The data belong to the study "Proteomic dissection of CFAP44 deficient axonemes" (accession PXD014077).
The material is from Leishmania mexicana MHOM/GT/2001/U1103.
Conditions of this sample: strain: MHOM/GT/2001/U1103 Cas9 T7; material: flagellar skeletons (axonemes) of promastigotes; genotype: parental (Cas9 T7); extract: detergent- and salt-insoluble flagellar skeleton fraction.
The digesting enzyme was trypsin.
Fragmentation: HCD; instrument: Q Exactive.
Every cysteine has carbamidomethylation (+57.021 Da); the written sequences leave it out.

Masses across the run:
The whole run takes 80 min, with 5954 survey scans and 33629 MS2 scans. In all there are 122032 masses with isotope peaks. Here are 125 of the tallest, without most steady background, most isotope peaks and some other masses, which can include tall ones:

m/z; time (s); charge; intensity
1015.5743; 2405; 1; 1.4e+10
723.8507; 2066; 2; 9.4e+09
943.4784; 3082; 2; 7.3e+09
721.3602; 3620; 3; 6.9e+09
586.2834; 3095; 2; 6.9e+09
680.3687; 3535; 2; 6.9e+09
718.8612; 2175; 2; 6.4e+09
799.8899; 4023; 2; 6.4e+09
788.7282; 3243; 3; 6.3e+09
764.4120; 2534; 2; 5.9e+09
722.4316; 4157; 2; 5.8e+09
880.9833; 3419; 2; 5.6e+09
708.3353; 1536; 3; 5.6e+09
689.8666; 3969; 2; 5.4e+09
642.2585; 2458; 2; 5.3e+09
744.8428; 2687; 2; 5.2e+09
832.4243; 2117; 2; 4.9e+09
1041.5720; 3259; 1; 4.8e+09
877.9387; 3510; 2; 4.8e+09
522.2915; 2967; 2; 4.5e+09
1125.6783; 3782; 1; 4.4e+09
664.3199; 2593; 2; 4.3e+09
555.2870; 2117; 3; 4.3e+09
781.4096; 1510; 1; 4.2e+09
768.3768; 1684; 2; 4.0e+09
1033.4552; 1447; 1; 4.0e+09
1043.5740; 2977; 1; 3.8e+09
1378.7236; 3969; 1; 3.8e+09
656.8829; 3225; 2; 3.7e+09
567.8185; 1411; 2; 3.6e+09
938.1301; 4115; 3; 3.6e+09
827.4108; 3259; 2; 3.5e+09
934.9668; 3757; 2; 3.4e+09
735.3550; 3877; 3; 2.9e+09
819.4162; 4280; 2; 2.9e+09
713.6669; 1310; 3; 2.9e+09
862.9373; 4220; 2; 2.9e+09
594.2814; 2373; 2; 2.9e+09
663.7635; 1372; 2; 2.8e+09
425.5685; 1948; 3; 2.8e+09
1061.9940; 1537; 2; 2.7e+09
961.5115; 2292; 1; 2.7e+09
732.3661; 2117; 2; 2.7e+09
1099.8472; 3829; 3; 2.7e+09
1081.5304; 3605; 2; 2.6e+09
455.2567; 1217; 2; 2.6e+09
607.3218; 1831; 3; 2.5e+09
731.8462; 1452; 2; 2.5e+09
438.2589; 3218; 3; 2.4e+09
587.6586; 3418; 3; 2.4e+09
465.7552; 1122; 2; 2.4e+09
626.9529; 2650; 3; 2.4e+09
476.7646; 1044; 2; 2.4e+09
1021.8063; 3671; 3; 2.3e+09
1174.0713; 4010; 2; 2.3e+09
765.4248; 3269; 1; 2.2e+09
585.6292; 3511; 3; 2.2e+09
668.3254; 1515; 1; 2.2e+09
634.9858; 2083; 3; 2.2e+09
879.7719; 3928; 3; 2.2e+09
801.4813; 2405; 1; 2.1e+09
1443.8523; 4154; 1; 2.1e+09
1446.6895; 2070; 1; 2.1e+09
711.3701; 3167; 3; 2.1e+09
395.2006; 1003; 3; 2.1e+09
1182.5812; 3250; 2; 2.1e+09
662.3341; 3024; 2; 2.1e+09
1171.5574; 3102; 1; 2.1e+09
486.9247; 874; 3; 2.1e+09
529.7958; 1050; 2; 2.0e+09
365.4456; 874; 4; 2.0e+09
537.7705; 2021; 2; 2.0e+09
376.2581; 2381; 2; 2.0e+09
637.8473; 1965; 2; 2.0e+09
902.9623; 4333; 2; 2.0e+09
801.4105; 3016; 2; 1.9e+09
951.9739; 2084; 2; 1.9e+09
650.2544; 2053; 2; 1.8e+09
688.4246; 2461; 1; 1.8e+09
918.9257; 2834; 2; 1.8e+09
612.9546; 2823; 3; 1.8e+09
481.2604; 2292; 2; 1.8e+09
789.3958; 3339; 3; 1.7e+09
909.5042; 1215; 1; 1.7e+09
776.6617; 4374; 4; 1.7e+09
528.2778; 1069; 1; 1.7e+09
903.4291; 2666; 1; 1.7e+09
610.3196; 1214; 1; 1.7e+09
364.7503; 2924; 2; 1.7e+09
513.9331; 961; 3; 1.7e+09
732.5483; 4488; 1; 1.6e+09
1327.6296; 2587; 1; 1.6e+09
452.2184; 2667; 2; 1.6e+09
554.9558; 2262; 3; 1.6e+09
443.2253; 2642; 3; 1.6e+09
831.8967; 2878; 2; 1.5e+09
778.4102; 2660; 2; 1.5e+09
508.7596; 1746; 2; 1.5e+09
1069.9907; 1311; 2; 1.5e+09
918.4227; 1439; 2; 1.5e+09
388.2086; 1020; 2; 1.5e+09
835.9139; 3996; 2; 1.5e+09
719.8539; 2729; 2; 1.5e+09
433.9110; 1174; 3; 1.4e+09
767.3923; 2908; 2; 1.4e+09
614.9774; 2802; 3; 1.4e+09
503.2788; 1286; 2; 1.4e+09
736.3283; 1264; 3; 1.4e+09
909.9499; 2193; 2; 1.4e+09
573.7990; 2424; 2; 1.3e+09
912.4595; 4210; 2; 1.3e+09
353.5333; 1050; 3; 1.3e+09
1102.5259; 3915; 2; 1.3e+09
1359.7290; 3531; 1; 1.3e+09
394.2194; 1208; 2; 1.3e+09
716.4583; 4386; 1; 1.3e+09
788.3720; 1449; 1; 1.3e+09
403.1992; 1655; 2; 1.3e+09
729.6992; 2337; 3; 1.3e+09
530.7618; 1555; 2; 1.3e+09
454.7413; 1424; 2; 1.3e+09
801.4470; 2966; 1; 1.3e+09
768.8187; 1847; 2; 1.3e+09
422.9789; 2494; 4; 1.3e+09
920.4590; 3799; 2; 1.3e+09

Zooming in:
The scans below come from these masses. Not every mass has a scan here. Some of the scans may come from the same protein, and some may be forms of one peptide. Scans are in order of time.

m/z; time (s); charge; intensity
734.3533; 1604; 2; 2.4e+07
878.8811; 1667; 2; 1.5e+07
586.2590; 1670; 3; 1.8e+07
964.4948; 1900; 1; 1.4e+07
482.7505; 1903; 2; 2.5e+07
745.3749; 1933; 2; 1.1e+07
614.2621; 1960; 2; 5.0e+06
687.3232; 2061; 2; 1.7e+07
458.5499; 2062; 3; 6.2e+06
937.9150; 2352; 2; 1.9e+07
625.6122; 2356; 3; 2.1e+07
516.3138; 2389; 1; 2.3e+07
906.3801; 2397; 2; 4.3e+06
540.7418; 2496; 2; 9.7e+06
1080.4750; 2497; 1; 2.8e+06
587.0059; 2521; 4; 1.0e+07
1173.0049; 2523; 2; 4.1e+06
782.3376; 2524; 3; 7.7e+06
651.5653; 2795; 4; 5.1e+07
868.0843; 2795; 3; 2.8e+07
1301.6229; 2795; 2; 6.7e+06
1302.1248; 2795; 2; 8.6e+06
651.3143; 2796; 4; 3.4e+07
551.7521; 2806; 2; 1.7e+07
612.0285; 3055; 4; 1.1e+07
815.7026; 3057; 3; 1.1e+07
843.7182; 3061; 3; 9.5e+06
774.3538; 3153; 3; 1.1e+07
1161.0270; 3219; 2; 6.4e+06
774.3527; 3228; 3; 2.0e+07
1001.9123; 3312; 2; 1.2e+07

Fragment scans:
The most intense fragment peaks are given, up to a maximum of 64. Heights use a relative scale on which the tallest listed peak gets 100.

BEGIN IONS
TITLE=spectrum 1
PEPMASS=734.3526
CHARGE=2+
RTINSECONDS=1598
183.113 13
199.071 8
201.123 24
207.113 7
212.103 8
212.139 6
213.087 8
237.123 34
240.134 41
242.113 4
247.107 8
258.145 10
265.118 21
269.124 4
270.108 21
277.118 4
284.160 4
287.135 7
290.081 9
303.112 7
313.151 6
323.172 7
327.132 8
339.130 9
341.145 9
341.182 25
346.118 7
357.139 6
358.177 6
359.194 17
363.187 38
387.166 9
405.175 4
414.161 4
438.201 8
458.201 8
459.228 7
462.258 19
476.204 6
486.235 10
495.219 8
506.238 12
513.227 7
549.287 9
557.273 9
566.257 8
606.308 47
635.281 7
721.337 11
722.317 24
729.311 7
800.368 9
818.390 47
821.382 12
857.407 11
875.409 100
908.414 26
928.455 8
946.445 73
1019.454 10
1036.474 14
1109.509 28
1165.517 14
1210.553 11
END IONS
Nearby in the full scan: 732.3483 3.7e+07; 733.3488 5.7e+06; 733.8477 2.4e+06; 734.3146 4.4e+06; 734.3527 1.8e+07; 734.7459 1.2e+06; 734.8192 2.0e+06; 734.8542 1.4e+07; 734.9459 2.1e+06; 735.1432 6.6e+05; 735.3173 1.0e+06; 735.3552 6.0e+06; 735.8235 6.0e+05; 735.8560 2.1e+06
Fragment matches: [(183.113, "int TV-H2O"), (201.123, "int TV"), (213.087, "int PD"), (237.123, "int TY-CO"), (240.134, "b3-H2O"), (247.107, "int TY-H2O"), (258.145, "b3"), (265.118, "int TY"), (270.108, "int GPD"), (327.132, "int GPDG"), (341.145, "int AGPD"), (341.182, "b4-H2O"), (357.139, "int PDGS"), (359.194, "b4"), (363.187, "y3"), (462.258, "y4"), (549.287, "y5"), (606.308, "y6"), (721.337, "y7"), (818.390, "y8"), (857.407, "y9-H2O"), (875.409, "y9"), (946.445, "y10"), (1109.509, "y11"), (1210.553, "y12")]
Top candidate: GTVTYAGPDGSVSEK, 0.99
Source protein: MORN repeat-containing protein 1 (LMXM_29_3310, E9B1A6)

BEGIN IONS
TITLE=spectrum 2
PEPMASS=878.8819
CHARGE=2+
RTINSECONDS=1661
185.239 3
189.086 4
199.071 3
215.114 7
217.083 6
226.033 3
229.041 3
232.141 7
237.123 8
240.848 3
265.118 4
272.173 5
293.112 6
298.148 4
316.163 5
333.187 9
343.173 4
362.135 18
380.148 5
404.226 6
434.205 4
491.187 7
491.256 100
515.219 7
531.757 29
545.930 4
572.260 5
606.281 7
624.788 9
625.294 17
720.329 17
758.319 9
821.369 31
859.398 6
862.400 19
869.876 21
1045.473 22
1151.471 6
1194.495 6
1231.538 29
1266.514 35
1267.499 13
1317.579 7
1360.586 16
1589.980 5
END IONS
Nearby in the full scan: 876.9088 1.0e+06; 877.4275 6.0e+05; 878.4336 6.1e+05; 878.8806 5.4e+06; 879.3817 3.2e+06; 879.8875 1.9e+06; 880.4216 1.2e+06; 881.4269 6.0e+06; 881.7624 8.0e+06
Fragment matches: [(189.086, "a2"), (199.071, "b2-H2O"), (215.114, "y2-NH3"), (217.083, "b2"), (232.141, "y2"), (237.123, "int TY-CO"), (265.118, "int TY"), (293.112, "int YE"), (316.163, "y3-NH3"), (333.187, "y3"), (362.135, "b3-H2O"), (380.148, "b3"), (404.226, "y4"), (491.187, "b4-H2O"), (491.256, "y5"), (531.757, "y9²⁺"), (572.260, "int WRND"), (606.281, "y6"), (624.788, "y11²⁺"), (720.329, "y7"), (821.369, "y14²⁺"), (859.398, "y8-NH3"), (869.876, "p-H2O²⁺"), (1045.473, "y9-NH3"), (1151.471, "b9"), (1231.538, "y11-NH3"), (1266.514, "b10"), (1360.586, "y12-NH3")]
Top candidate: DTYEGEWRNDSATGR, 0.99
Source protein: MORN repeat-containing protein 1 (LMXM_29_3310, E9B1A6)

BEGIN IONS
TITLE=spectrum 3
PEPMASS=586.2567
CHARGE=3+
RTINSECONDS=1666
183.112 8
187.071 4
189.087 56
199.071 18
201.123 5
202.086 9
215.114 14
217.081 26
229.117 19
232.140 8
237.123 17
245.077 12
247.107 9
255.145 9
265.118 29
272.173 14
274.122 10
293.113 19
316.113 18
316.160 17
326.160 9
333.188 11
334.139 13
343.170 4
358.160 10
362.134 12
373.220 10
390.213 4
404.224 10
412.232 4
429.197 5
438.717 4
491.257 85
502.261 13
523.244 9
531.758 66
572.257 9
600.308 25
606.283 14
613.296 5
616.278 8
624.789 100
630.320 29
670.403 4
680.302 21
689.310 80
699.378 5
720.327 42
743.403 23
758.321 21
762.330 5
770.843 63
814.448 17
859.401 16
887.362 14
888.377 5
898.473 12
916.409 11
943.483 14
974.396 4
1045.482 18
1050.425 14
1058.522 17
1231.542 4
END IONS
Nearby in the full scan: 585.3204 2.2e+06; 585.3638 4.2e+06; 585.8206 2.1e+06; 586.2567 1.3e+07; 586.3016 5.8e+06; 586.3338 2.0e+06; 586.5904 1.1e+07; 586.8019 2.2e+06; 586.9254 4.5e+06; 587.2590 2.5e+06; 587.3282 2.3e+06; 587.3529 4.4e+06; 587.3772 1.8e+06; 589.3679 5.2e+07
The same neutral mass as scan 2, in a different charge state and at about the same time. Shared peaks include scan 2's y2, y3, y4, y5, y6, y7, y9²⁺ and y11²⁺.
Fragment matches: [(187.071, "int EG"), (189.087, "a2"), (199.071, "b2-H2O"), (215.114, "y2-NH3"), (217.081, "b2"), (232.140, "y2"), (237.123, "int TY-CO"), (247.107, "int TY-H2O"), (265.118, "int TY"), (293.113, "int YE"), (316.113, "int EGE"), (316.160, "y3-NH3"), (333.188, "y3"), (362.134, "b3-H2O"), (404.224, "y4"), (438.717, "y8²⁺"), (491.257, "y5"), (523.244, "y9-NH3²⁺"), (531.758, "y9²⁺"), (572.257, "int WRND"), (606.283, "y6"), (616.278, "y11-NH3²⁺"), (624.789, "y11²⁺"), (680.302, "y12-H2O²⁺"), (689.310, "y12²⁺"), (720.327, "y7"), (762.330, "y13-NH3²⁺"), (770.843, "y13²⁺"), (859.401, "y8-NH3"), (1045.482, "y9-NH3"), (1231.542, "y11-NH3")]
Top candidate: DTYEGEWRNDSATGR, 0.99
Source protein: MORN repeat-containing protein 1 (LMXM_29_3310, E9B1A6)

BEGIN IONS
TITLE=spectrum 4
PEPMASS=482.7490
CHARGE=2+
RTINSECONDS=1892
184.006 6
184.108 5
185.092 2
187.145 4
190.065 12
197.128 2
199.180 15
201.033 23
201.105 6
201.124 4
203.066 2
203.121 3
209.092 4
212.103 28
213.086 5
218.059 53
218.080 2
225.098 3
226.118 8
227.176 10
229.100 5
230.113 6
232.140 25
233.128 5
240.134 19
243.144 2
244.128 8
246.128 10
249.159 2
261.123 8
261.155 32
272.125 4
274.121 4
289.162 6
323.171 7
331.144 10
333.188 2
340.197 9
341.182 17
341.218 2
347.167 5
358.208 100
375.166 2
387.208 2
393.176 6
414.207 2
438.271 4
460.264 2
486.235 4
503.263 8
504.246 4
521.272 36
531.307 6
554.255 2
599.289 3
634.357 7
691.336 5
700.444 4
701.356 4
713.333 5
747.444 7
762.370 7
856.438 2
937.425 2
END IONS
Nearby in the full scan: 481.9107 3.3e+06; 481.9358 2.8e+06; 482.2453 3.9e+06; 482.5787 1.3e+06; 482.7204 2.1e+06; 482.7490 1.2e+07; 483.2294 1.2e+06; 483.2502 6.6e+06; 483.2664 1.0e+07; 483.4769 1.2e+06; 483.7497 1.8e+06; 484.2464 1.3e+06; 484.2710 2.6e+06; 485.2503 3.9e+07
Fragment matches: [(184.108, "int PN-CO"), (190.065, "a2"), (199.180, "int LI-CO"), (212.103, "int PN"), (218.059, "b2"), (227.176, "int LI"), (233.128, "int YP-CO"), (243.144, "y2-H2O"), (244.128, "y2-NH3"), (246.128, "int CL-CO"), (261.123, "int YP"), (261.155, "y2"), (274.121, "int CL"), (331.144, "b3"), (340.197, "y3-H2O"), (341.182, "y3-NH3"), (358.208, "y3"), (375.166, "int YPN"), (387.208, "int CLI"), (503.263, "y4-H2O"), (504.246, "y4-NH3"), (521.272, "y4"), (634.357, "y5"), (747.444, "y6")]
Top candidate: GCLIYPNK, 0.99
Source protein: MORN repeat-containing protein 1 (LMXM_29_3310, E9B1A6)
Likely interfering peptide: ASGDYCIIISHNHETGR [z=4] - y2 232.140, y3 333.188, y5 599.289, y6 713.333, y8 937.425

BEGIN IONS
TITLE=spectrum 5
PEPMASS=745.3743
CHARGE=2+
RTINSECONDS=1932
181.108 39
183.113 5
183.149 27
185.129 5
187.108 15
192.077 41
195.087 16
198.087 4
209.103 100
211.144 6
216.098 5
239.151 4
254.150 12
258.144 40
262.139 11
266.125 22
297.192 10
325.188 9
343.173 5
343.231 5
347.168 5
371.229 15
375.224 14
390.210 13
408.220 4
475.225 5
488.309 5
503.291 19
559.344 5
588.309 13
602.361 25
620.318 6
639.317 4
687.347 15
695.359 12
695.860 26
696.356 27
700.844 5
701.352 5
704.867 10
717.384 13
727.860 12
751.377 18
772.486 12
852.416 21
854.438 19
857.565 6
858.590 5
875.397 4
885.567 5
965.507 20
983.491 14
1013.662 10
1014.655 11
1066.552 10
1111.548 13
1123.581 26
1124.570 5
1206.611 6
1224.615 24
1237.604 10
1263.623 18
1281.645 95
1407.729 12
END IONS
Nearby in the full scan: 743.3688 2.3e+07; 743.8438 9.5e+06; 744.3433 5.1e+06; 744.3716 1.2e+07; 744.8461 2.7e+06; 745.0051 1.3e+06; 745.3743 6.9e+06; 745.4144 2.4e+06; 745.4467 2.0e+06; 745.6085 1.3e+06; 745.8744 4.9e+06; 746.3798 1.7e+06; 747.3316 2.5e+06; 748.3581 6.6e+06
Fragment matches: [(181.108, "a2"), (195.087, "int HG"), (198.087, "int GTG-H2O"), (209.103, "b2"), (216.098, "int GTG"), (266.125, "b3"), (347.168, "y3"), (475.225, "y4"), (588.309, "y5"), (620.318, "b7-H2O"), (700.844, "y13-H2O²⁺"), (701.352, "y13-NH3²⁺"), (751.377, "y6"), (852.416, "y7"), (965.507, "y8"), (1066.552, "y9"), (1123.581, "y10"), (1206.611, "y11-H2O"), (1224.615, "y11"), (1263.623, "y12-H2O"), (1281.645, "y12")]
Top candidate: AHGTGTLTYLQGDR, 0.99
Source protein: MORN repeat-containing protein 1 (LMXM_29_3310, E9B1A6)

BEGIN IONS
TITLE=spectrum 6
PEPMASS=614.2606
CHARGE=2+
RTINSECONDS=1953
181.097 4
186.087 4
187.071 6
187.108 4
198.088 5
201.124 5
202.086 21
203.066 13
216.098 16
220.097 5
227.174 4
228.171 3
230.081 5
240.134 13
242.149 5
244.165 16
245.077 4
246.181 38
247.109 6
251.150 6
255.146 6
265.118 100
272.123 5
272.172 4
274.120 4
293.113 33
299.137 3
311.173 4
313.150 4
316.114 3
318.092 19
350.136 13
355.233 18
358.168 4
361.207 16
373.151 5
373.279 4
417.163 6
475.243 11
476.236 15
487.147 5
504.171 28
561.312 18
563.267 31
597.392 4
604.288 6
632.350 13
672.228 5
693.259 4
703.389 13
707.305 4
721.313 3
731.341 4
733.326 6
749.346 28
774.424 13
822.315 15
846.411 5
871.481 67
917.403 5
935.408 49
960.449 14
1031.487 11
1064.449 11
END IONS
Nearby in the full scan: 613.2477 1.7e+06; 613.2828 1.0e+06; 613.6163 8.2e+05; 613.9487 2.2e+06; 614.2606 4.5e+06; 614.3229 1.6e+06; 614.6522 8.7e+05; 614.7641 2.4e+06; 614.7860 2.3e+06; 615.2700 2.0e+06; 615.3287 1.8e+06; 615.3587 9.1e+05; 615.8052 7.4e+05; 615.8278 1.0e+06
Fragment matches: [(187.071, "int EG"), (203.066, "int SD"), (228.171, "y2-H2O"), (246.181, "y2"), (265.118, "a2"), (274.120, "int WS"), (293.113, "b2"), (316.114, "int EGE"), (318.092, "int SDD"), (350.136, "b3"), (361.207, "y3"), (373.151, "int GEW"), (417.163, "int SDDV"), (476.236, "y4"), (504.171, "int WSDD"), (563.267, "y5"), (731.341, "y6-H2O"), (749.346, "y6"), (917.403, "y8-H2O"), (935.408, "y8"), (1064.449, "y9")]
Top candidate: YEGEWSDDVK, 0.99
Source protein: MORN repeat-containing protein 1 (LMXM_29_3310, E9B1A6)

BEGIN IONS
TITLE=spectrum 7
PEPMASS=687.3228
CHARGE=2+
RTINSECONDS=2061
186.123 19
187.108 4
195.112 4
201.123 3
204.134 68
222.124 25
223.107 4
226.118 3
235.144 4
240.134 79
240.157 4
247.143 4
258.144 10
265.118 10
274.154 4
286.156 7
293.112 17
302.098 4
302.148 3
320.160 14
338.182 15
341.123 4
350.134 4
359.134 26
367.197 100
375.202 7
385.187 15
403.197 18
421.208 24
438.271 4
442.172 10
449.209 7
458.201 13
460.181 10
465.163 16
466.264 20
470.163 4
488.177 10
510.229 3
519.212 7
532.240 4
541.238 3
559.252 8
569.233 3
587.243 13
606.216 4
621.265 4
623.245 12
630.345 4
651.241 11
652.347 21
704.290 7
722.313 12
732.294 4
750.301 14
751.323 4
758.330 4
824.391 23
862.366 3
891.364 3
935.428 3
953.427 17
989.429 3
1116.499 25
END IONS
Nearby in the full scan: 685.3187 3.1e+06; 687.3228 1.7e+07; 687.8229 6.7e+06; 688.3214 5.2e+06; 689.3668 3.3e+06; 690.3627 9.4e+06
Fragment matches: [(186.123, "y2-H2O"), (187.108, "y2-NH3"), (204.134, "y2"), (240.134, "b2-H2O"), (258.144, "b2"), (265.118, "int YE-CO"), (286.156, "int WV"), (293.112, "int YE"), (302.098, "int EGD"), (320.160, "int VYG"), (350.134, "int YEG"), (359.134, "int GDW"), (367.197, "y3"), (403.197, "b3-H2O"), (421.208, "b3"), (458.201, "int GDWV"), (465.163, "int YEGD"), (466.264, "y4"), (488.177, "int EGDW"), (532.240, "b4-H2O"), (652.347, "y5"), (704.290, "b6-H2O"), (824.391, "y7"), (935.428, "y8-H2O"), (953.427, "y8"), (989.429, "b8-H2O"), (1116.499, "y9")]
Top candidate: EKYEGDWVYGK, 0.99
Source protein: MORN repeat-containing protein 1 (LMXM_29_3310, E9B1A6)

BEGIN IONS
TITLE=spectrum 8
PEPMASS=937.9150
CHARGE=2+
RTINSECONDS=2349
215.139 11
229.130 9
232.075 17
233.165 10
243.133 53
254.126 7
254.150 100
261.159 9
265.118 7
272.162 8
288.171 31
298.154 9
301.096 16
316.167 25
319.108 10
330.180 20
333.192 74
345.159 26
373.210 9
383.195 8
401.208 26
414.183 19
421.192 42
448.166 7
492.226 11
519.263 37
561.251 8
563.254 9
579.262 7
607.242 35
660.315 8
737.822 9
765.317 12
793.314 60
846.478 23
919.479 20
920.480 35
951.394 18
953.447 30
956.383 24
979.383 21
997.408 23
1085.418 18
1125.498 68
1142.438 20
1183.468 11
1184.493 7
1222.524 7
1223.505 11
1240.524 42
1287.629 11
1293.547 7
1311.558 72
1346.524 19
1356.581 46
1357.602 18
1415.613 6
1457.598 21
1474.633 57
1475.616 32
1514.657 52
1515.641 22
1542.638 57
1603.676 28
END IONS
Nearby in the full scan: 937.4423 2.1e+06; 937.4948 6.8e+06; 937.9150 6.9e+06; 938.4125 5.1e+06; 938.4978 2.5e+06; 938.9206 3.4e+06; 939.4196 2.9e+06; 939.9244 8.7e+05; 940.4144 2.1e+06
Fragment matches: [(215.139, "int TL"), (243.133, "int LE"), (254.150, "b3-H2O"), (272.162, "b3"), (316.167, "y2-NH3"), (333.192, "y2"), (373.210, "a4"), (383.195, "b4-H2O"), (401.208, "b4"), (519.263, "y4"), (563.254, "y9²⁺"), (737.822, "y12²⁺"), (953.447, "y7"), (1125.498, "y9"), (1222.524, "y10-H2O"), (1223.505, "y10-NH3"), (1240.524, "y10"), (1293.547, "y11-H2O"), (1311.558, "y11"), (1356.581, "b12"), (1457.598, "y12-NH3"), (1474.633, "y12"), (1542.638, "b14"), (1603.676, "y13")]
Top candidate: GTLEYADGDRYDGEWK, 0.99
Source protein: MORN repeat-containing protein 1 (LMXM_29_3310, E9B1A6)

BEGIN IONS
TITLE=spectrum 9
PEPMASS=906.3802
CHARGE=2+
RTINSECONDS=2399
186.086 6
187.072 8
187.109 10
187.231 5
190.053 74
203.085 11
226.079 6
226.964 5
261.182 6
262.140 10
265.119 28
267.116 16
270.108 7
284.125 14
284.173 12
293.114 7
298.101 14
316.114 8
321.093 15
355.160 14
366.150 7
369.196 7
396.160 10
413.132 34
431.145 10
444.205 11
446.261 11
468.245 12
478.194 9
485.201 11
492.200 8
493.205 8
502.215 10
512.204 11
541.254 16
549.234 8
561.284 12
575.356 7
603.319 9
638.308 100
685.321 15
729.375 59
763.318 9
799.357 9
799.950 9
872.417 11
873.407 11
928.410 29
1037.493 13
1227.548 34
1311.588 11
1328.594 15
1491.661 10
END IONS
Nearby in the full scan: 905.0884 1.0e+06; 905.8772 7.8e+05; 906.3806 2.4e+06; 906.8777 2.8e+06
Fragment matches: [(190.053, "b1"), (321.093, "b2"), (369.196, "y3"), (396.160, "int MYT"), (685.321, "y6"), (799.357, "y7"), (928.410, "y8"), (1227.548, "y11"), (1311.588, "y12-NH3"), (1328.594, "y12"), (1491.661, "y13")]
Top candidate: [Acetyl]-M[Oxidation]MYTGEIENGQMHGR, 0.95; [Acetyl]-MM[Oxidation]YTGEIENGQMHGR, 0.05
Source protein: MORN repeat-containing protein 1 (LMXM_29_3310, E9B1A6)

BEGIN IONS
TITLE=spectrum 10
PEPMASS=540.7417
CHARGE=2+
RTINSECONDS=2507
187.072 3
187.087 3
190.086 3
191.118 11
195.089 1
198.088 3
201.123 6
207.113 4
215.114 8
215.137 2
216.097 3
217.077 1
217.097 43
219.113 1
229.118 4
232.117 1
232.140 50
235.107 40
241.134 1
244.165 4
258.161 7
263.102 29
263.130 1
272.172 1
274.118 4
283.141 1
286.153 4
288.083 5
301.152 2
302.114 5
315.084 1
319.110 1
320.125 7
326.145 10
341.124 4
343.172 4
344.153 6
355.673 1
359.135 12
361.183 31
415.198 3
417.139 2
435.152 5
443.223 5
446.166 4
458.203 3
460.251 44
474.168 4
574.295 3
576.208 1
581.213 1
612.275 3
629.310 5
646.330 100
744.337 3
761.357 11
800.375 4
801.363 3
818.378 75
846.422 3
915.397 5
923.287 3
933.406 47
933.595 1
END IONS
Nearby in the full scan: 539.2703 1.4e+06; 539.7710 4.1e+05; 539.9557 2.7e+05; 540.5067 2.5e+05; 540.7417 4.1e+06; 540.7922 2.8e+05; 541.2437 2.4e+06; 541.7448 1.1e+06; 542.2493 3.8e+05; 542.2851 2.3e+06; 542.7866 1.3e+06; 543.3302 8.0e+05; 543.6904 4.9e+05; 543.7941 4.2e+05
Fragment matches: [(187.072, "int EG"), (201.123, "int VE-CO"), (215.114, "y2-NH3"), (229.118, "int VE"), (232.140, "y2"), (235.107, "a2"), (258.161, "int WV-CO"), (263.102, "b2"), (286.153, "int WV"), (288.083, "int DGD"), (302.114, "b3-H2O"), (320.125, "b3"), (343.172, "y3-H2O"), (344.153, "y3-NH3"), (359.135, "int GDW"), (361.183, "y3"), (415.198, "int WVE"), (417.139, "b4-H2O"), (435.152, "b4"), (443.223, "y4-NH3"), (458.203, "y8-H2O²⁺"), (460.251, "y4"), (629.310, "y5-NH3"), (646.330, "y5"), (744.337, "y6-NH3"), (761.357, "y6"), (800.375, "y7-H2O"), (818.378, "y7"), (915.397, "y8-H2O"), (933.406, "y8")]
Top candidate: FDGDWVEGR, 0.99
Source protein: MORN repeat-containing protein 1 (LMXM_29_3310, E9B1A6)

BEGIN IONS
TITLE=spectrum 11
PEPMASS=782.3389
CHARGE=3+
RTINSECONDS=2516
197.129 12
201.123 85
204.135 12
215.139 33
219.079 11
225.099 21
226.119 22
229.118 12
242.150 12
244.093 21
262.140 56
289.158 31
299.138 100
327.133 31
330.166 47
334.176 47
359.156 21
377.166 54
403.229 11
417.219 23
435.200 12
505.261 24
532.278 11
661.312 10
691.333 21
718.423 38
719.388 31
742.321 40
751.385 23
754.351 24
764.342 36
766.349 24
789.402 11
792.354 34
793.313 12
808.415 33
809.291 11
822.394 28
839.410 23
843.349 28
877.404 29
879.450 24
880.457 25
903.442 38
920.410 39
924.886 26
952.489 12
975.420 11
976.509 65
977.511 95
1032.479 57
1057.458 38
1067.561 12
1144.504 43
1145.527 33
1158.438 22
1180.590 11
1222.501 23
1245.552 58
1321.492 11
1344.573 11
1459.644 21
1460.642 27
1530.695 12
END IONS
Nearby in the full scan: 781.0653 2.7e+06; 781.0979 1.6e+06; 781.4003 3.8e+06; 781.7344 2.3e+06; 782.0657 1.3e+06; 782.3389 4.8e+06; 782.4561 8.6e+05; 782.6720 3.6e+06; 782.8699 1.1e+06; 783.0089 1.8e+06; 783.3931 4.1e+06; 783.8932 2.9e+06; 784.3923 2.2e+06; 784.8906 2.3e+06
Fragment matches: [(262.140, "y2"), (334.176, "b3"), (359.156, "y3-H2O"), (377.166, "y3"), (435.200, "int DRY"), (505.261, "y4"), (742.321, "y12²⁺"), (843.349, "y14²⁺"), (877.404, "y7"), (924.886, "y15²⁺")]
Top candidate: GLYYYSN[Deamidated]GDRYDGEWKDDK, 0.98
Source protein: MORN repeat-containing protein 1 (LMXM_29_3310, E9B1A6)

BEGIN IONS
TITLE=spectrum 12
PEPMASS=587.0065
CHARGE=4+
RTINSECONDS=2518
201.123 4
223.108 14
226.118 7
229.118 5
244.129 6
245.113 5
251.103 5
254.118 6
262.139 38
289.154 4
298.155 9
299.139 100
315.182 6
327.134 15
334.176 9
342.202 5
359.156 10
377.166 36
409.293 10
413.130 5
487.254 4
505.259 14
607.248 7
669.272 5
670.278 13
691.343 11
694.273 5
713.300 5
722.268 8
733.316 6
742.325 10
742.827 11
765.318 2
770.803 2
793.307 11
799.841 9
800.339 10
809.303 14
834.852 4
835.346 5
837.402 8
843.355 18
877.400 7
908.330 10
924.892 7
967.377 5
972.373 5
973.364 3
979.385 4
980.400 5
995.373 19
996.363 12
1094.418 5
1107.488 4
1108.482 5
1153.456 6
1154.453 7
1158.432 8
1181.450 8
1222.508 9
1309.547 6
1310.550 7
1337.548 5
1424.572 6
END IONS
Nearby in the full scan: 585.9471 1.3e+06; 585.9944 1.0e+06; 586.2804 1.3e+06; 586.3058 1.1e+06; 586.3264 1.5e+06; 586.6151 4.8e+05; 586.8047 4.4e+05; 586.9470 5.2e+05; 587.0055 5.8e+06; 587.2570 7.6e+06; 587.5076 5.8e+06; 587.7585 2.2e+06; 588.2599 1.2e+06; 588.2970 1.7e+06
Same neutral mass as scan 11, at another charge and at about the same time. Recurring here: scan 11's b3, y2, y3, y4, y7, y12²⁺, y14²⁺ and y15²⁺.
Fragment matches: [(244.129, "y2-H2O"), (245.113, "y2-NH3"), (262.139, "y2"), (334.176, "b3"), (359.156, "y3-H2O"), (377.166, "y3"), (487.254, "y4-H2O"), (505.259, "y4"), (691.343, "y5"), (733.316, "y12-H2O²⁺"), (742.325, "y12²⁺"), (742.827, "y12²⁺ M+1"), (799.841, "y13²⁺"), (800.339, "y13²⁺ M+1"), (843.355, "y14²⁺"), (877.400, "y7"), (924.892, "y15²⁺")]
Top candidate: GLYYYSN[Deamidated]GDRYDGEWKDDK, 0.95
Source protein: MORN repeat-containing protein 1 (LMXM_29_3310, E9B1A6)

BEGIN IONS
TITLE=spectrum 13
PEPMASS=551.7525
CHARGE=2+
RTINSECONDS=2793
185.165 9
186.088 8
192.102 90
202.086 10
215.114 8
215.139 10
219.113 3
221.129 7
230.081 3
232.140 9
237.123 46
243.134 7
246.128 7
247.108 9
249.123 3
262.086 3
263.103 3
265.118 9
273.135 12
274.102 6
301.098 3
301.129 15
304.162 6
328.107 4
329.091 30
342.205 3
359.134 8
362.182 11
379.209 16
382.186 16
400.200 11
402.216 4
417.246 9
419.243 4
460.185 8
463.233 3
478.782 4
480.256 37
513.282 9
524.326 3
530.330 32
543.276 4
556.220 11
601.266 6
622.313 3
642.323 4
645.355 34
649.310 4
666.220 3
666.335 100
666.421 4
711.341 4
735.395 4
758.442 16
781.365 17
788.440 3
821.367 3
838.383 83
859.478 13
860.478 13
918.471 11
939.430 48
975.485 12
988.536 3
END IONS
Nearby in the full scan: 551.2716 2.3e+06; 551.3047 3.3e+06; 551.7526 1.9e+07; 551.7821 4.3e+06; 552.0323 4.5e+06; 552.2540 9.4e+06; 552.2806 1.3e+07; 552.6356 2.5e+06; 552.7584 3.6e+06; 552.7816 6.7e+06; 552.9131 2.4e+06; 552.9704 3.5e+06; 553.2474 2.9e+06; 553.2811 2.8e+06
Fragment matches: [(215.114, "y2-NH3"), (221.129, "int TF-CO"), (232.140, "y2"), (237.123, "a2"), (247.108, "b2-H2O"), (249.123, "int TF"), (265.118, "b2"), (274.102, "int TGD"), (359.134, "int GDW"), (362.182, "y3-NH3"), (379.209, "y3"), (460.185, "int TGDW"), (463.233, "y4-NH3"), (480.256, "y4"), (649.310, "y5-NH3"), (666.335, "y5"), (781.365, "y6"), (838.383, "y7"), (939.430, "y8")]
Top candidate: YTGDWTFGR, 0.99
Source protein: MORN repeat-containing protein 1 (LMXM_29_3310, E9B1A6)
Likely interfering peptide: QGCLDLLER [z=2] - b2 186.088, y2 304.162, y3 417.246, y4 530.330, y5 645.355, y6 758.442, y7 918.471

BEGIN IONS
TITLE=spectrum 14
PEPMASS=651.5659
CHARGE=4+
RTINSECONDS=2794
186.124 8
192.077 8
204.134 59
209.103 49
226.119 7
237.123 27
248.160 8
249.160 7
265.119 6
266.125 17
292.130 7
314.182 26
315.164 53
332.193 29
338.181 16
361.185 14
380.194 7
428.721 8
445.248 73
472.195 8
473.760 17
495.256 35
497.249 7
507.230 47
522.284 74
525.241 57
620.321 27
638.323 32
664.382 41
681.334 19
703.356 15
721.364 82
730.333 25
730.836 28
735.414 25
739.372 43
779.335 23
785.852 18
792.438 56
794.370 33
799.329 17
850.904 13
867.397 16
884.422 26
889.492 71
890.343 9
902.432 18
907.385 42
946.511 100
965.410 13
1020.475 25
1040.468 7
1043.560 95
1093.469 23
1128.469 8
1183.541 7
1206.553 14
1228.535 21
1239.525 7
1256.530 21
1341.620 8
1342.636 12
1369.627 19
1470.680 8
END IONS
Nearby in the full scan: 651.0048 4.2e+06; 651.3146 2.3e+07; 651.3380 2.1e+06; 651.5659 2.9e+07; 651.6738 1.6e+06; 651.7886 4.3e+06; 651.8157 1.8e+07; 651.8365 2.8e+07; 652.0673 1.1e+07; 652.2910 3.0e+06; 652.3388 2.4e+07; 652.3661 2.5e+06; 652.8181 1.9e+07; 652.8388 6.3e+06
Fragment matches: [(186.124, "y2-H2O"), (204.134, "y2"), (209.103, "b2"), (237.123, "int TY-CO"), (265.119, "int TY"), (266.125, "b3"), (292.130, "int YQ"), (314.182, "y3-H2O"), (315.164, "y3-NH3"), (332.193, "y3"), (361.185, "b8-H2O²⁺"), (495.256, "y4"), (497.249, "a6"), (507.230, "b6-H2O"), (525.241, "b6"), (620.321, "b7-H2O"), (638.323, "b7"), (681.334, "y5"), (721.364, "b8-H2O"), (730.333, "y12²⁺"), (730.836, "y12²⁺ M+1"), (739.372, "b8"), (785.852, "y13-NH3²⁺"), (850.904, "y14²⁺"), (867.397, "y7"), (884.422, "b9-H2O"), (902.432, "b9")]
Top candidate: AHGTGTLTYLQGDRYTGEWYQGK via the M+1 peak, 0.99
Source protein: MORN repeat-containing protein 1 (LMXM_29_3310, E9B1A6)

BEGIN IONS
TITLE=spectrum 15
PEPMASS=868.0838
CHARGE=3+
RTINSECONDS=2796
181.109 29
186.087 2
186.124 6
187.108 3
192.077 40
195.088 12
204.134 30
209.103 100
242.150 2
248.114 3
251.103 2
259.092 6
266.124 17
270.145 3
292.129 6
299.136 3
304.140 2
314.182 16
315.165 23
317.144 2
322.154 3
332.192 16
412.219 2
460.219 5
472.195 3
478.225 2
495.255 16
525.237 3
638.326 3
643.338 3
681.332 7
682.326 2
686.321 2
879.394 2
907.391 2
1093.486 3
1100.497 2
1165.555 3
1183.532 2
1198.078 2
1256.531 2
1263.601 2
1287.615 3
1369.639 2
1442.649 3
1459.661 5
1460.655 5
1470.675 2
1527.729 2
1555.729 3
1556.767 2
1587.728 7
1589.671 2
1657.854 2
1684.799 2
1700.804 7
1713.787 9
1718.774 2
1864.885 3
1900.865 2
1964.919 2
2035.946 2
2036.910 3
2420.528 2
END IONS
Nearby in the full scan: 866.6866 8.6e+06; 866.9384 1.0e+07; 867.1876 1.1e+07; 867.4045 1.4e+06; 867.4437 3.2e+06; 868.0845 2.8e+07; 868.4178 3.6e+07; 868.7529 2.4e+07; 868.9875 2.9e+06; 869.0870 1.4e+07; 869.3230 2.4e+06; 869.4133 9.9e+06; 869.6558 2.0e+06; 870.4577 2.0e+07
Against scan 5, the neutral mass is about 1112.50 Da heavier. The peaks in common include scan 5's b2 and b3. Shifted by that mass: that scan's y3 to 1459.661 (y12 here), y4 to 1587.728 (y13 here), y5 to 1700.804 (y14 here), y7 to 1964.919 (y16 here).
Fragment matches: [(181.109, "a2"), (186.087, "int QG"), (186.124, "y2-H2O"), (187.108, "y2-NH3"), (195.088, "int HG"), (204.134, "y2"), (209.103, "b2"), (242.150, "int LQ"), (248.114, "b3-H2O"), (266.124, "b3"), (292.129, "int YQ"), (314.182, "y3-H2O"), (315.165, "y3-NH3"), (317.144, "int GTGT"), (332.192, "y3"), (478.225, "y4-NH3"), (495.255, "y4"), (525.237, "b6"), (638.326, "b7"), (681.332, "y5"), (1287.615, "y10"), (1442.649, "y12-NH3"), (1459.661, "y12"), (1460.655, "y12 M+1"), (1587.728, "y13"), (1700.804, "y14"), (1964.919, "y16")]
Top candidate: AHGTGTLTYLQGDRYTGEWYQGK, 0.99
Source protein: MORN repeat-containing protein 1 (LMXM_29_3310, E9B1A6)

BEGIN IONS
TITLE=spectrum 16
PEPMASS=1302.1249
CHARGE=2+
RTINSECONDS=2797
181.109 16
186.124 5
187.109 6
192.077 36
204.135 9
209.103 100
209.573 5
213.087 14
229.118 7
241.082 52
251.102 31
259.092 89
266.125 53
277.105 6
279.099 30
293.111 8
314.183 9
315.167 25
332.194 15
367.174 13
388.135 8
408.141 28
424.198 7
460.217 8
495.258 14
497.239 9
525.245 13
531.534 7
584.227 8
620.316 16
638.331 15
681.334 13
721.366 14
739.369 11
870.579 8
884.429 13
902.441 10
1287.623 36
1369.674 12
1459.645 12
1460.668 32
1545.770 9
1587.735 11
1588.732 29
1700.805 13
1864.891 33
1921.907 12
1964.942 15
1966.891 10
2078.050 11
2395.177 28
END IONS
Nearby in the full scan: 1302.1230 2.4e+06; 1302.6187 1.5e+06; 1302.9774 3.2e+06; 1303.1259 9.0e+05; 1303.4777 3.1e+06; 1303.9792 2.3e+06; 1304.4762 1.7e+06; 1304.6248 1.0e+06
Fragment matches: [(181.109, "a2"), (186.124, "y2-H2O"), (187.109, "y2-NH3"), (204.135, "y2"), (209.103, "b2"), (266.125, "b3"), (314.183, "y3-H2O"), (315.167, "y3-NH3"), (332.194, "y3"), (367.174, "b4"), (424.198, "b5"), (495.258, "y4"), (525.245, "b6"), (620.316, "b7-H2O"), (638.331, "b7"), (681.334, "y5"), (721.366, "b8-H2O"), (739.369, "b8"), (884.429, "b9-H2O"), (902.441, "b9"), (1287.623, "y10"), (1459.645, "y12"), (1587.735, "y13"), (1588.732, "y13 M+1"), (1700.805, "y14"), (1921.907, "b18"), (1964.942, "y16")]
Top candidate: AHGTGTLTYLQGDRYTGEWYQGK via the M+1 peak, 0.99
Source protein: MORN repeat-containing protein 1 (LMXM_29_3310, E9B1A6)

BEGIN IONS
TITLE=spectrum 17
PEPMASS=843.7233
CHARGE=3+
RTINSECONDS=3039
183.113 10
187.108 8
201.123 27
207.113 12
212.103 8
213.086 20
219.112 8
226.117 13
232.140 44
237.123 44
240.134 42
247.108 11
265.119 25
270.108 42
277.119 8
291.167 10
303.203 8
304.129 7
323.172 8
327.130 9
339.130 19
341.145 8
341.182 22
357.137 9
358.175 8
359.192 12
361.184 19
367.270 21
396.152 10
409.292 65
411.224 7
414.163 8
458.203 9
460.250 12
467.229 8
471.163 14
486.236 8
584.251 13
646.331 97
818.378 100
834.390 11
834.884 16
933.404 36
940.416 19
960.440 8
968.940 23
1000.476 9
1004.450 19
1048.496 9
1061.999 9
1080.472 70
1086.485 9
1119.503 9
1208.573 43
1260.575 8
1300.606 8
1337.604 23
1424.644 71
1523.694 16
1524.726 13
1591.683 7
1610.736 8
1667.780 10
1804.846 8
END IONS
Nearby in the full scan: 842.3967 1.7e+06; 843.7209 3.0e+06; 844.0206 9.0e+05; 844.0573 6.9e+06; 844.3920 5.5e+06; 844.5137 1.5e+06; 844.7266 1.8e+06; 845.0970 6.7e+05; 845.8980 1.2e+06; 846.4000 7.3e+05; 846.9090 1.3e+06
Compared with scan 1, this peptide measures about 1061.46 Da heavier. Recurring here: that scan's b4. Shifted by that mass: that scan's y3 to 1424.644 (y12 here), y4 to 1523.694 (y13 here), y5 to 1610.736 (y14 here), y6 to 1667.780 (y15 here).
Fragment matches: [(183.113, "int TV-H2O"), (187.108, "int SV"), (201.123, "int TV"), (213.086, "int PD"), (226.117, "int AGP"), (232.140, "y2"), (237.123, "int TY-CO"), (240.134, "b3-H2O"), (247.108, "int TY-H2O"), (265.119, "int TY"), (270.108, "int GPD"), (327.130, "int GPDG"), (341.145, "int AGPD"), (341.182, "b4-H2O"), (357.137, "int PDGS"), (359.192, "b4"), (361.184, "y3"), (458.203, "y8-H2O²⁺"), (460.250, "y4"), (646.331, "y5"), (818.378, "y7"), (834.390, "y15²⁺"), (834.884, "y15²⁺ M+1"), (933.404, "y8"), (940.416, "y17²⁺"), (960.440, "y18-NH3²⁺"), (968.940, "y18²⁺"), (1004.450, "y19²⁺"), (1080.472, "y9"), (1208.573, "y10"), (1337.604, "y11"), (1424.644, "y12"), (1523.694, "y13"), (1610.736, "y14"), (1667.780, "y15")]
Top candidate: GTVTYAGPDGSVSEKFDGDWVEGR, 0.99
Source protein: MORN repeat-containing protein 1 (LMXM_29_3310, E9B1A6)

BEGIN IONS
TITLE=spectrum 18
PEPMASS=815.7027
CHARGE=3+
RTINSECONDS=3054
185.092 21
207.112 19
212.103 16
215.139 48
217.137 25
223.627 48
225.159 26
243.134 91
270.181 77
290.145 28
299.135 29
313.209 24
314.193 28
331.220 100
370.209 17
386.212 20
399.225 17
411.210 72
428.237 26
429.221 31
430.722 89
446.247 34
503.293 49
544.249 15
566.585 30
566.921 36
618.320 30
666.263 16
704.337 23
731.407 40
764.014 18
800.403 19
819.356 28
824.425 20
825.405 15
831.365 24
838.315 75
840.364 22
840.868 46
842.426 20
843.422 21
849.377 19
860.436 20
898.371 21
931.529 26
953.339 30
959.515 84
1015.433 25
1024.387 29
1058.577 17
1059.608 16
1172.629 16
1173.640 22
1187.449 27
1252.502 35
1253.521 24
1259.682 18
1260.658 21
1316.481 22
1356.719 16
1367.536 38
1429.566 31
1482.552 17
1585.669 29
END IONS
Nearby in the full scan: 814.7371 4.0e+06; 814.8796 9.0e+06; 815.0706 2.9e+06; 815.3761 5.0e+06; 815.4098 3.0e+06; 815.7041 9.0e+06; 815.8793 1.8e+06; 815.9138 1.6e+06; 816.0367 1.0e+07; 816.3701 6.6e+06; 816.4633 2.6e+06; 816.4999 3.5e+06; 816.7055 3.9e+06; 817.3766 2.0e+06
Fragment matches: [(223.627, "y3²⁺"), (270.181, "b3"), (313.209, "y2-H2O"), (314.193, "y2-NH3"), (331.220, "y2"), (399.225, "b4"), (428.237, "y3-H2O"), (429.221, "y3-NH3"), (430.722, "y6²⁺"), (446.247, "y3"), (544.249, "y4-NH3"), (840.364, "y13-H2O²⁺"), (840.868, "y13-NH3²⁺"), (842.426, "y6-H2O"), (843.422, "y6-H2O M+1"), (849.377, "y13²⁺"), (860.436, "y6"), (898.371, "y14-NH3²⁺"), (1015.433, "y16-NH3²⁺"), (1585.669, "b14")]
Top candidate: GVLEYAN[Deamidated]GCRYEGDWLDDRR, 0.90
Source protein: MORN repeat-containing protein 1 (LMXM_29_3310, E9B1A6)

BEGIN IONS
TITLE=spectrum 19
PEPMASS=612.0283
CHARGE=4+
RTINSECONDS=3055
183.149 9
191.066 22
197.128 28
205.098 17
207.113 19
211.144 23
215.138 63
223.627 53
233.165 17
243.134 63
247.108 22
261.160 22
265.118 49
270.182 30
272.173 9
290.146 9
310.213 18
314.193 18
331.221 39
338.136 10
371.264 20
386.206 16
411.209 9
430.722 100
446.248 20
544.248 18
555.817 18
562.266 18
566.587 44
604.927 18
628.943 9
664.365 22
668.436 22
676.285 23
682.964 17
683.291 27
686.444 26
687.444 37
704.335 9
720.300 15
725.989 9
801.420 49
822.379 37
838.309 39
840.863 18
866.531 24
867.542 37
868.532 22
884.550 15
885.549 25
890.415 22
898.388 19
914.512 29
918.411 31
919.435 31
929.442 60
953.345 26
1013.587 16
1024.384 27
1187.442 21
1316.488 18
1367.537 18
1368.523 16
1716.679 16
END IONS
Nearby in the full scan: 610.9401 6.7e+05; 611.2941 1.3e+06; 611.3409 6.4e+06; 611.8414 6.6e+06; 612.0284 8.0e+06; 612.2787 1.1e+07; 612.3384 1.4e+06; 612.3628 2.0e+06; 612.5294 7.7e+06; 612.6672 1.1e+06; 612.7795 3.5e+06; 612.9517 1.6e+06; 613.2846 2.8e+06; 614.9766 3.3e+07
Same neutral mass as scan 18, at another charge and at about the same time. Shared peaks include that scan's b3, y2, y3, y3²⁺ and y6²⁺.
Fragment matches: [(223.627, "y3²⁺"), (270.182, "b3"), (314.193, "y2-NH3"), (331.221, "y2"), (430.722, "y6²⁺"), (446.248, "y3"), (544.248, "y4-NH3"), (566.587, "y13³⁺"), (604.927, "y14³⁺"), (682.964, "y16³⁺"), (840.863, "y13-NH3²⁺")]
Top candidate: GVLEYAN[Deamidated]GCRYEGDWLDDRR, 0.70
Source protein: MORN repeat-containing protein 1 (LMXM_29_3310, E9B1A6), if the peptide is right

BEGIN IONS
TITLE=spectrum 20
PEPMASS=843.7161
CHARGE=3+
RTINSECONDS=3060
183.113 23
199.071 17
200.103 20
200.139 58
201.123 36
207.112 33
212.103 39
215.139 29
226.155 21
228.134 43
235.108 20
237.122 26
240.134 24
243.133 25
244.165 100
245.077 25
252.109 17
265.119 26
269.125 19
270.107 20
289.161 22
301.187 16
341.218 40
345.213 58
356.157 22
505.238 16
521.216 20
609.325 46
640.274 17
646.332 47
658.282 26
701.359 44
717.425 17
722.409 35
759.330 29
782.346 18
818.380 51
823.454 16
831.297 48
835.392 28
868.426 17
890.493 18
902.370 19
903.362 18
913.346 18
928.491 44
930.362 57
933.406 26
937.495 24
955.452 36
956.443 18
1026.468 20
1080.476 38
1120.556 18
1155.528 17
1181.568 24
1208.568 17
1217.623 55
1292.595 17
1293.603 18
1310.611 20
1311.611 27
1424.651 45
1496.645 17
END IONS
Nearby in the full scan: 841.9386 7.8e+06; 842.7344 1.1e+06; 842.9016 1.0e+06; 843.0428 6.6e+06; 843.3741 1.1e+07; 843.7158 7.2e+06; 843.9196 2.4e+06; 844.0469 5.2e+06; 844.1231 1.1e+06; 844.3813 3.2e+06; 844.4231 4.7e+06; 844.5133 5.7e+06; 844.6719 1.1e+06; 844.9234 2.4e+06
Same precursor as scan 17 and at about the same time. Recurring here: that scan's y5, y7, y8, y9, y10 and y12.
Fragment matches: [(240.134, "b3-H2O"), (646.332, "y5"), (818.380, "y7"), (933.406, "y8"), (1080.476, "y9"), (1208.568, "y10"), (1424.651, "y12")]
Top candidate: GTVTYAGPDGSVSEKFDGDWVEGR, 0.90
Source protein: MORN repeat-containing protein 1 (LMXM_29_3310, E9B1A6)

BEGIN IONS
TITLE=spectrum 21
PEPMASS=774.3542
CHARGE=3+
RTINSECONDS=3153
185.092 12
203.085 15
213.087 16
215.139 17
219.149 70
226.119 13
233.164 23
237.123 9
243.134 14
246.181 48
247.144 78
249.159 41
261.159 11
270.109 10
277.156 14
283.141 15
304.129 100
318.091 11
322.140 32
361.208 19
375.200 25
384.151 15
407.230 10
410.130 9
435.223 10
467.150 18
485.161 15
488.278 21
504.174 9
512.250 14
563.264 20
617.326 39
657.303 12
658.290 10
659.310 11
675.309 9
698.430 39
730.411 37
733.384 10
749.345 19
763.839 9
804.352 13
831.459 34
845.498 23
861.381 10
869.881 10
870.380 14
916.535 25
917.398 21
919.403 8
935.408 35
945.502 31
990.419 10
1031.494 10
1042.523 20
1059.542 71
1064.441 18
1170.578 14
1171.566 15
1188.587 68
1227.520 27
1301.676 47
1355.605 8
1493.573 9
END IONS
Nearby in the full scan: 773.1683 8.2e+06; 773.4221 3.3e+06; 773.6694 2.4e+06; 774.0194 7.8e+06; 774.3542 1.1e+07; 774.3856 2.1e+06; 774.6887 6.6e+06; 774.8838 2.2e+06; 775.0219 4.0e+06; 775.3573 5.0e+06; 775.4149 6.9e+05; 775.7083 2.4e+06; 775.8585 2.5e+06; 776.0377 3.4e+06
Fragment matches: [(246.181, "y2"), (270.109, "int PN[Deamidated]G"), (304.129, "b3-H2O"), (318.091, "int SDD"), (322.140, "b3"), (361.208, "y3"), (384.151, "int PN[Deamidated]GN"), (407.230, "a4"), (435.223, "b4"), (504.174, "int WSDD"), (563.264, "y5"), (675.309, "int PN[Deamidated]GNKY"), (749.345, "y6"), (763.839, "y13²⁺"), (869.881, "y15²⁺"), (870.380, "b15-H2O²⁺"), (917.398, "y8-H2O"), (935.408, "y8"), (1064.441, "y9"), (1227.520, "y10"), (1355.605, "y11")]
Top candidate: GTYIFPN[Deamidated]GNKYEGEWSDDVK via the M+1 peak, 0.90
Source protein: MORN repeat-containing protein 1 (LMXM_29_3310, E9B1A6)

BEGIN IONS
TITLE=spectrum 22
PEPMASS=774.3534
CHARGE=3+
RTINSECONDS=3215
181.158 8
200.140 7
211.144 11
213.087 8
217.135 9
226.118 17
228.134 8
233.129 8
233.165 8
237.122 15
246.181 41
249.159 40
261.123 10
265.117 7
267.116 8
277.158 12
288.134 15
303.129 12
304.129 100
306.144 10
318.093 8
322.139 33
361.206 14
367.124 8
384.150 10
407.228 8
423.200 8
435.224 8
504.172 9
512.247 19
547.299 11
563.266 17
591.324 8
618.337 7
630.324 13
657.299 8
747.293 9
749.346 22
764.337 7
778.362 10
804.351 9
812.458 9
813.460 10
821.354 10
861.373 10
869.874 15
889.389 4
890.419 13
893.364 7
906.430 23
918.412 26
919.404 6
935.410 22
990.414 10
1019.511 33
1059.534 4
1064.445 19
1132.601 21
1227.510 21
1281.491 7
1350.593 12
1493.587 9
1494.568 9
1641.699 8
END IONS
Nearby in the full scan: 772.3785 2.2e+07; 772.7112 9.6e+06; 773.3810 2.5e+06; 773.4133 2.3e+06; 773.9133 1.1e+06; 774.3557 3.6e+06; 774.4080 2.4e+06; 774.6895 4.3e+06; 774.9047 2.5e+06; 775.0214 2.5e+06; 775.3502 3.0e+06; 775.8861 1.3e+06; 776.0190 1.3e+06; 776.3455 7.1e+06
Fragment matches: [(246.181, "y2"), (304.129, "b3-H2O"), (318.093, "int SDD"), (322.139, "b3"), (361.206, "y3"), (384.150, "int PNGN[Deamidated]"), (407.228, "a4"), (435.224, "b4"), (504.172, "int WSDD"), (512.247, "int PNGN[Deamidated]K"), (563.266, "y5"), (749.346, "y6"), (764.337, "y13²⁺"), (821.354, "y14²⁺"), (869.874, "y15²⁺"), (935.410, "y8"), (1064.445, "y9"), (1227.510, "y10"), (1641.699, "y14")]
Top candidate: GTYIFPNGN[Deamidated]KYEGEWSDDVK via the M+1 peak, 0.45; GTYIFPN[Deamidated]GNKYEGEWSDDVK via the M+1 peak, 0.45
Source protein: MORN repeat-containing protein 1 (LMXM_29_3310, E9B1A6)

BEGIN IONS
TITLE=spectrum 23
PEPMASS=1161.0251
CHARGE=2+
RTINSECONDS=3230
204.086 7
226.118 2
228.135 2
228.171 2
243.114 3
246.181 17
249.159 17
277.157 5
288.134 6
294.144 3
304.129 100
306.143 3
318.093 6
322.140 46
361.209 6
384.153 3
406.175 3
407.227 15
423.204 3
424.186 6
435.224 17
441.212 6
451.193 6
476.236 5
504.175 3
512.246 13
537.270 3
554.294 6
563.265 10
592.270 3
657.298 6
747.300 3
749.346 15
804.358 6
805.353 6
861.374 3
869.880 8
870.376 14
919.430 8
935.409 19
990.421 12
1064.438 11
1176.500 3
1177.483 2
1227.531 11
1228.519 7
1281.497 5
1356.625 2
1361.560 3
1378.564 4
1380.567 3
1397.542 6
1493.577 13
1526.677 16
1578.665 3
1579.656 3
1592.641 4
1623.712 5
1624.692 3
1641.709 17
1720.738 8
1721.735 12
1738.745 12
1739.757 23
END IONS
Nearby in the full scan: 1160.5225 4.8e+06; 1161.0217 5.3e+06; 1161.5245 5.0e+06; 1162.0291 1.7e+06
Fragment matches: [(228.171, "y2-H2O"), (246.181, "y2"), (249.159, "int YI-CO"), (277.157, "int YI"), (294.144, "a3"), (304.129, "b3-H2O"), (318.093, "int SDD"), (322.140, "b3"), (361.209, "y3"), (384.153, "int PN[Deamidated]GN"), (407.227, "a4"), (435.224, "b4"), (476.236, "y4"), (504.175, "int WSDD"), (512.246, "int PN[Deamidated]GNK"), (563.265, "y5"), (749.346, "y6"), (869.880, "y15²⁺"), (870.376, "y15²⁺ M+1"), (935.409, "y8"), (1526.677, "y13"), (1624.692, "y14-NH3"), (1641.709, "y14"), (1720.738, "y15-H2O"), (1721.735, "y15-NH3"), (1738.745, "y15"), (1739.757, "b15-H2O")]
Top candidate: GTYIFPN[Deamidated]GNKYEGEWSDDVK via the M+1 peak, 0.90
Source protein: MORN repeat-containing protein 1 (LMXM_29_3310, E9B1A6)

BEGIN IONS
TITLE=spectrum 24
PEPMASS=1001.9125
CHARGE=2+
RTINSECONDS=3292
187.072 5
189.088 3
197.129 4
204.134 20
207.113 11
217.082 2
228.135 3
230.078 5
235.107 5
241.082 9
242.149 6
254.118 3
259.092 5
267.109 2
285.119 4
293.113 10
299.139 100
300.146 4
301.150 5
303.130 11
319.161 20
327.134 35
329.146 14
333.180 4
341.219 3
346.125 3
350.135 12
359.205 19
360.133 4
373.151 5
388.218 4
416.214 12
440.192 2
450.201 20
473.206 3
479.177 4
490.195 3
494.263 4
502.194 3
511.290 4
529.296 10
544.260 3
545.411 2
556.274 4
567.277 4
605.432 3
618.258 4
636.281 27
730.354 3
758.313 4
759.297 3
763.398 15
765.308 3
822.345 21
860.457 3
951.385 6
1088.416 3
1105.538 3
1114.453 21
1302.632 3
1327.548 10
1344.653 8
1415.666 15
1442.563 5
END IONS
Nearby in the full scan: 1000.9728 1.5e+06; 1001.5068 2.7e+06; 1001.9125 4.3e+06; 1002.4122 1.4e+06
Fragment matches: [(187.072, "int AD"), (204.134, "y2"), (207.113, "int YA-CO"), (230.078, "int DGG"), (235.107, "int YA"), (293.113, "int YE"), (299.139, "a2"), (301.150, "y3-H2O"), (319.161, "y3"), (327.134, "b2"), (329.146, "int DGGV"), (350.135, "int YAD"), (373.151, "int GEW"), (450.201, "y4"), (479.177, "int YEGE"), (490.195, "b3"), (502.194, "int EGEW"), (636.281, "y5"), (822.345, "y7"), (951.385, "y8"), (1114.453, "y9"), (1327.548, "y12")]
Top candidate: YYYADGGVYEGEWMDGK, 0.99
Source protein: MORN repeat-containing protein 1 (LMXM_29_3310, E9B1A6)

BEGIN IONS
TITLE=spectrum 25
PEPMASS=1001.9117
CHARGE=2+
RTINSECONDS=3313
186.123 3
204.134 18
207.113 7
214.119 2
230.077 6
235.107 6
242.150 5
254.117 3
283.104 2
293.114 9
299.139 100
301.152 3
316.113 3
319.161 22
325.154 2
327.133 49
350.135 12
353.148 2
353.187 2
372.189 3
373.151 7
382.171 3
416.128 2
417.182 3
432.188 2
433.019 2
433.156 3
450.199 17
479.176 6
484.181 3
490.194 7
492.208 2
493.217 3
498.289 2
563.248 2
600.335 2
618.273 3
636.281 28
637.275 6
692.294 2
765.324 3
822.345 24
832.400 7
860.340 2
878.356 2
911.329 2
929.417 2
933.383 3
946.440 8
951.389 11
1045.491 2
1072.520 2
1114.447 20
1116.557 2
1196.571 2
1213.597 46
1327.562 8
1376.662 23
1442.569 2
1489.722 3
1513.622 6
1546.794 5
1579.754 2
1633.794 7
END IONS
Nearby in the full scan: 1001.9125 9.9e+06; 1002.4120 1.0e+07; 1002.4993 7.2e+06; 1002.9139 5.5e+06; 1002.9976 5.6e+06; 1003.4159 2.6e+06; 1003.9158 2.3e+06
The same precursor as scan 24 and at about the same time. Recurring here: scan 24's y2, y3, y4, y5, y7, y8, y9 and y12.
Fragment matches: [(186.123, "y2-H2O"), (204.134, "y2"), (207.113, "int YA-CO"), (214.119, "int GGV"), (230.077, "int DGG"), (235.107, "int YA"), (293.114, "int YE"), (299.139, "a2"), (301.152, "y3-H2O"), (316.113, "int EGE"), (319.161, "y3"), (327.133, "b2"), (350.135, "int YAD"), (373.151, "int GEW"), (432.188, "y4-H2O"), (433.156, "int WMD"), (450.199, "y4"), (479.176, "int YEGE"), (490.194, "b3"), (618.273, "y5-H2O"), (636.281, "y5"), (765.324, "y6"), (822.345, "y7"), (933.383, "y8-H2O"), (951.389, "y8"), (1114.447, "y9"), (1327.562, "y12"), (1513.622, "y14")]
Top candidate: YYYADGGVYEGEWMDGK, 0.99
Source protein: MORN repeat-containing protein 1 (LMXM_29_3310, E9B1A6)
Likely interfering peptide: AVAESGIYPAVNPLECASR [z=2] - b3 242.150, y4 493.217, y7 832.400, y8 946.440, y11 1213.597, y12 1376.662, y15 1633.794

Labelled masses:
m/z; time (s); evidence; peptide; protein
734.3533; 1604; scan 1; GTVTYAGPDGSVSEK; MORN repeat-containing protein 1 (E9B1A6)
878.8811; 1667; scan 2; DTYEGEWRNDSATGR; MORN repeat-containing protein 1 (E9B1A6)
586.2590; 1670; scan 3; DTYEGEWRNDSATGR; MORN repeat-containing protein 1 (E9B1A6)
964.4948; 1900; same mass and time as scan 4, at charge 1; GCLIYPNK; MORN repeat-containing protein 1 (E9B1A6)
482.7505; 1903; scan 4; GCLIYPNK; MORN repeat-containing protein 1 (E9B1A6)
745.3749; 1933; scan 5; AHGTGTLTYLQGDR; MORN repeat-containing protein 1 (E9B1A6)
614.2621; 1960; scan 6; YEGEWSDDVK; MORN repeat-containing protein 1 (E9B1A6)
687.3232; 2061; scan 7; EKYEGDWVYGK; MORN repeat-containing protein 1 (E9B1A6)
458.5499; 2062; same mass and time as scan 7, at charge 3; EKYEGDWVYGK; MORN repeat-containing protein 1 (E9B1A6)
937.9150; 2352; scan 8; GTLEYADGDRYDGEWK; MORN repeat-containing protein 1 (E9B1A6)
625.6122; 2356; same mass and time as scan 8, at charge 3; GTLEYADGDRYDGEWK; MORN repeat-containing protein 1 (E9B1A6)
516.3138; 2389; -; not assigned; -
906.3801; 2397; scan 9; [Acetyl]-M[Oxidation]MYTGEIENGQMHGR (site uncertain); MORN repeat-containing protein 1 (E9B1A6)
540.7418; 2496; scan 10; FDGDWVEGR; MORN repeat-containing protein 1 (E9B1A6)
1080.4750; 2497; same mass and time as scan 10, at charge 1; FDGDWVEGR; MORN repeat-containing protein 1 (E9B1A6)
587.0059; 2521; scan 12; GLYYYSN[Deamidated]GDRYDGEWKDDK; MORN repeat-containing protein 1 (E9B1A6)
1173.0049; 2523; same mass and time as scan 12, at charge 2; GLYYYSN[Deamidated]GDRYDGEWKDDK; MORN repeat-containing protein 1 (E9B1A6)
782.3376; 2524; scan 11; GLYYYSN[Deamidated]GDRYDGEWKDDK; MORN repeat-containing protein 1 (E9B1A6)
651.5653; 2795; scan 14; AHGTGTLTYLQGDRYTGEWYQGK via the M+1 peak; MORN repeat-containing protein 1 (E9B1A6)
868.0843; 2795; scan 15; AHGTGTLTYLQGDRYTGEWYQGK; MORN repeat-containing protein 1 (E9B1A6)
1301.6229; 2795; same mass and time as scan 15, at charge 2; AHGTGTLTYLQGDRYTGEWYQGK; MORN repeat-containing protein 1 (E9B1A6)
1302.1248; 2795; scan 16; AHGTGTLTYLQGDRYTGEWYQGK via the M+1 peak; MORN repeat-containing protein 1 (E9B1A6)
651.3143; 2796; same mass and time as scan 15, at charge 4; AHGTGTLTYLQGDRYTGEWYQGK; MORN repeat-containing protein 1 (E9B1A6)
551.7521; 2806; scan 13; YTGDWTFGR; MORN repeat-containing protein 1 (E9B1A6)
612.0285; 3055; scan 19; GVLEYAN[Deamidated]GCRYEGDWLDDRR (uncertain); MORN repeat-containing protein 1 (E9B1A6), if the peptide is right
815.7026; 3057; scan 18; GVLEYAN[Deamidated]GCRYEGDWLDDRR; MORN repeat-containing protein 1 (E9B1A6)
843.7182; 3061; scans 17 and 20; GTVTYAGPDGSVSEKFDGDWVEGR; MORN repeat-containing protein 1 (E9B1A6)
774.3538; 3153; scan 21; GTYIFPN[Deamidated]GNKYEGEWSDDVK via the M+1 peak; MORN repeat-containing protein 1 (E9B1A6)
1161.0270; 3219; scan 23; GTYIFPN[Deamidated]GNKYEGEWSDDVK via the M+1 peak; MORN repeat-containing protein 1 (E9B1A6)
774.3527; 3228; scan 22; GTYIFPNGN[Deamidated]KYEGEWSDDVK via the M+1 peak (uncertain); MORN repeat-containing protein 1 (E9B1A6)
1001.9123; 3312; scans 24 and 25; YYYADGGVYEGEWMDGK; MORN repeat-containing protein 1 (E9B1A6)

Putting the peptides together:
- Scans 1, 2, 3, 4, 5, 6, 7, 8, 9, 10, 11, 12, 13, 14, 15, 16, 17, 18, 20, 21, 22, 23, 24 and 25: 16 peptides of MORN repeat-containing protein 1 (LMXM_29_3310, E9B1A6). These scans cover residues 1-34, 72-80, 85-100, 108-126, 131-154, 161-177, 182-201, 224-246 and 259-293 of its 358 residues. Scan 19 may belong here too.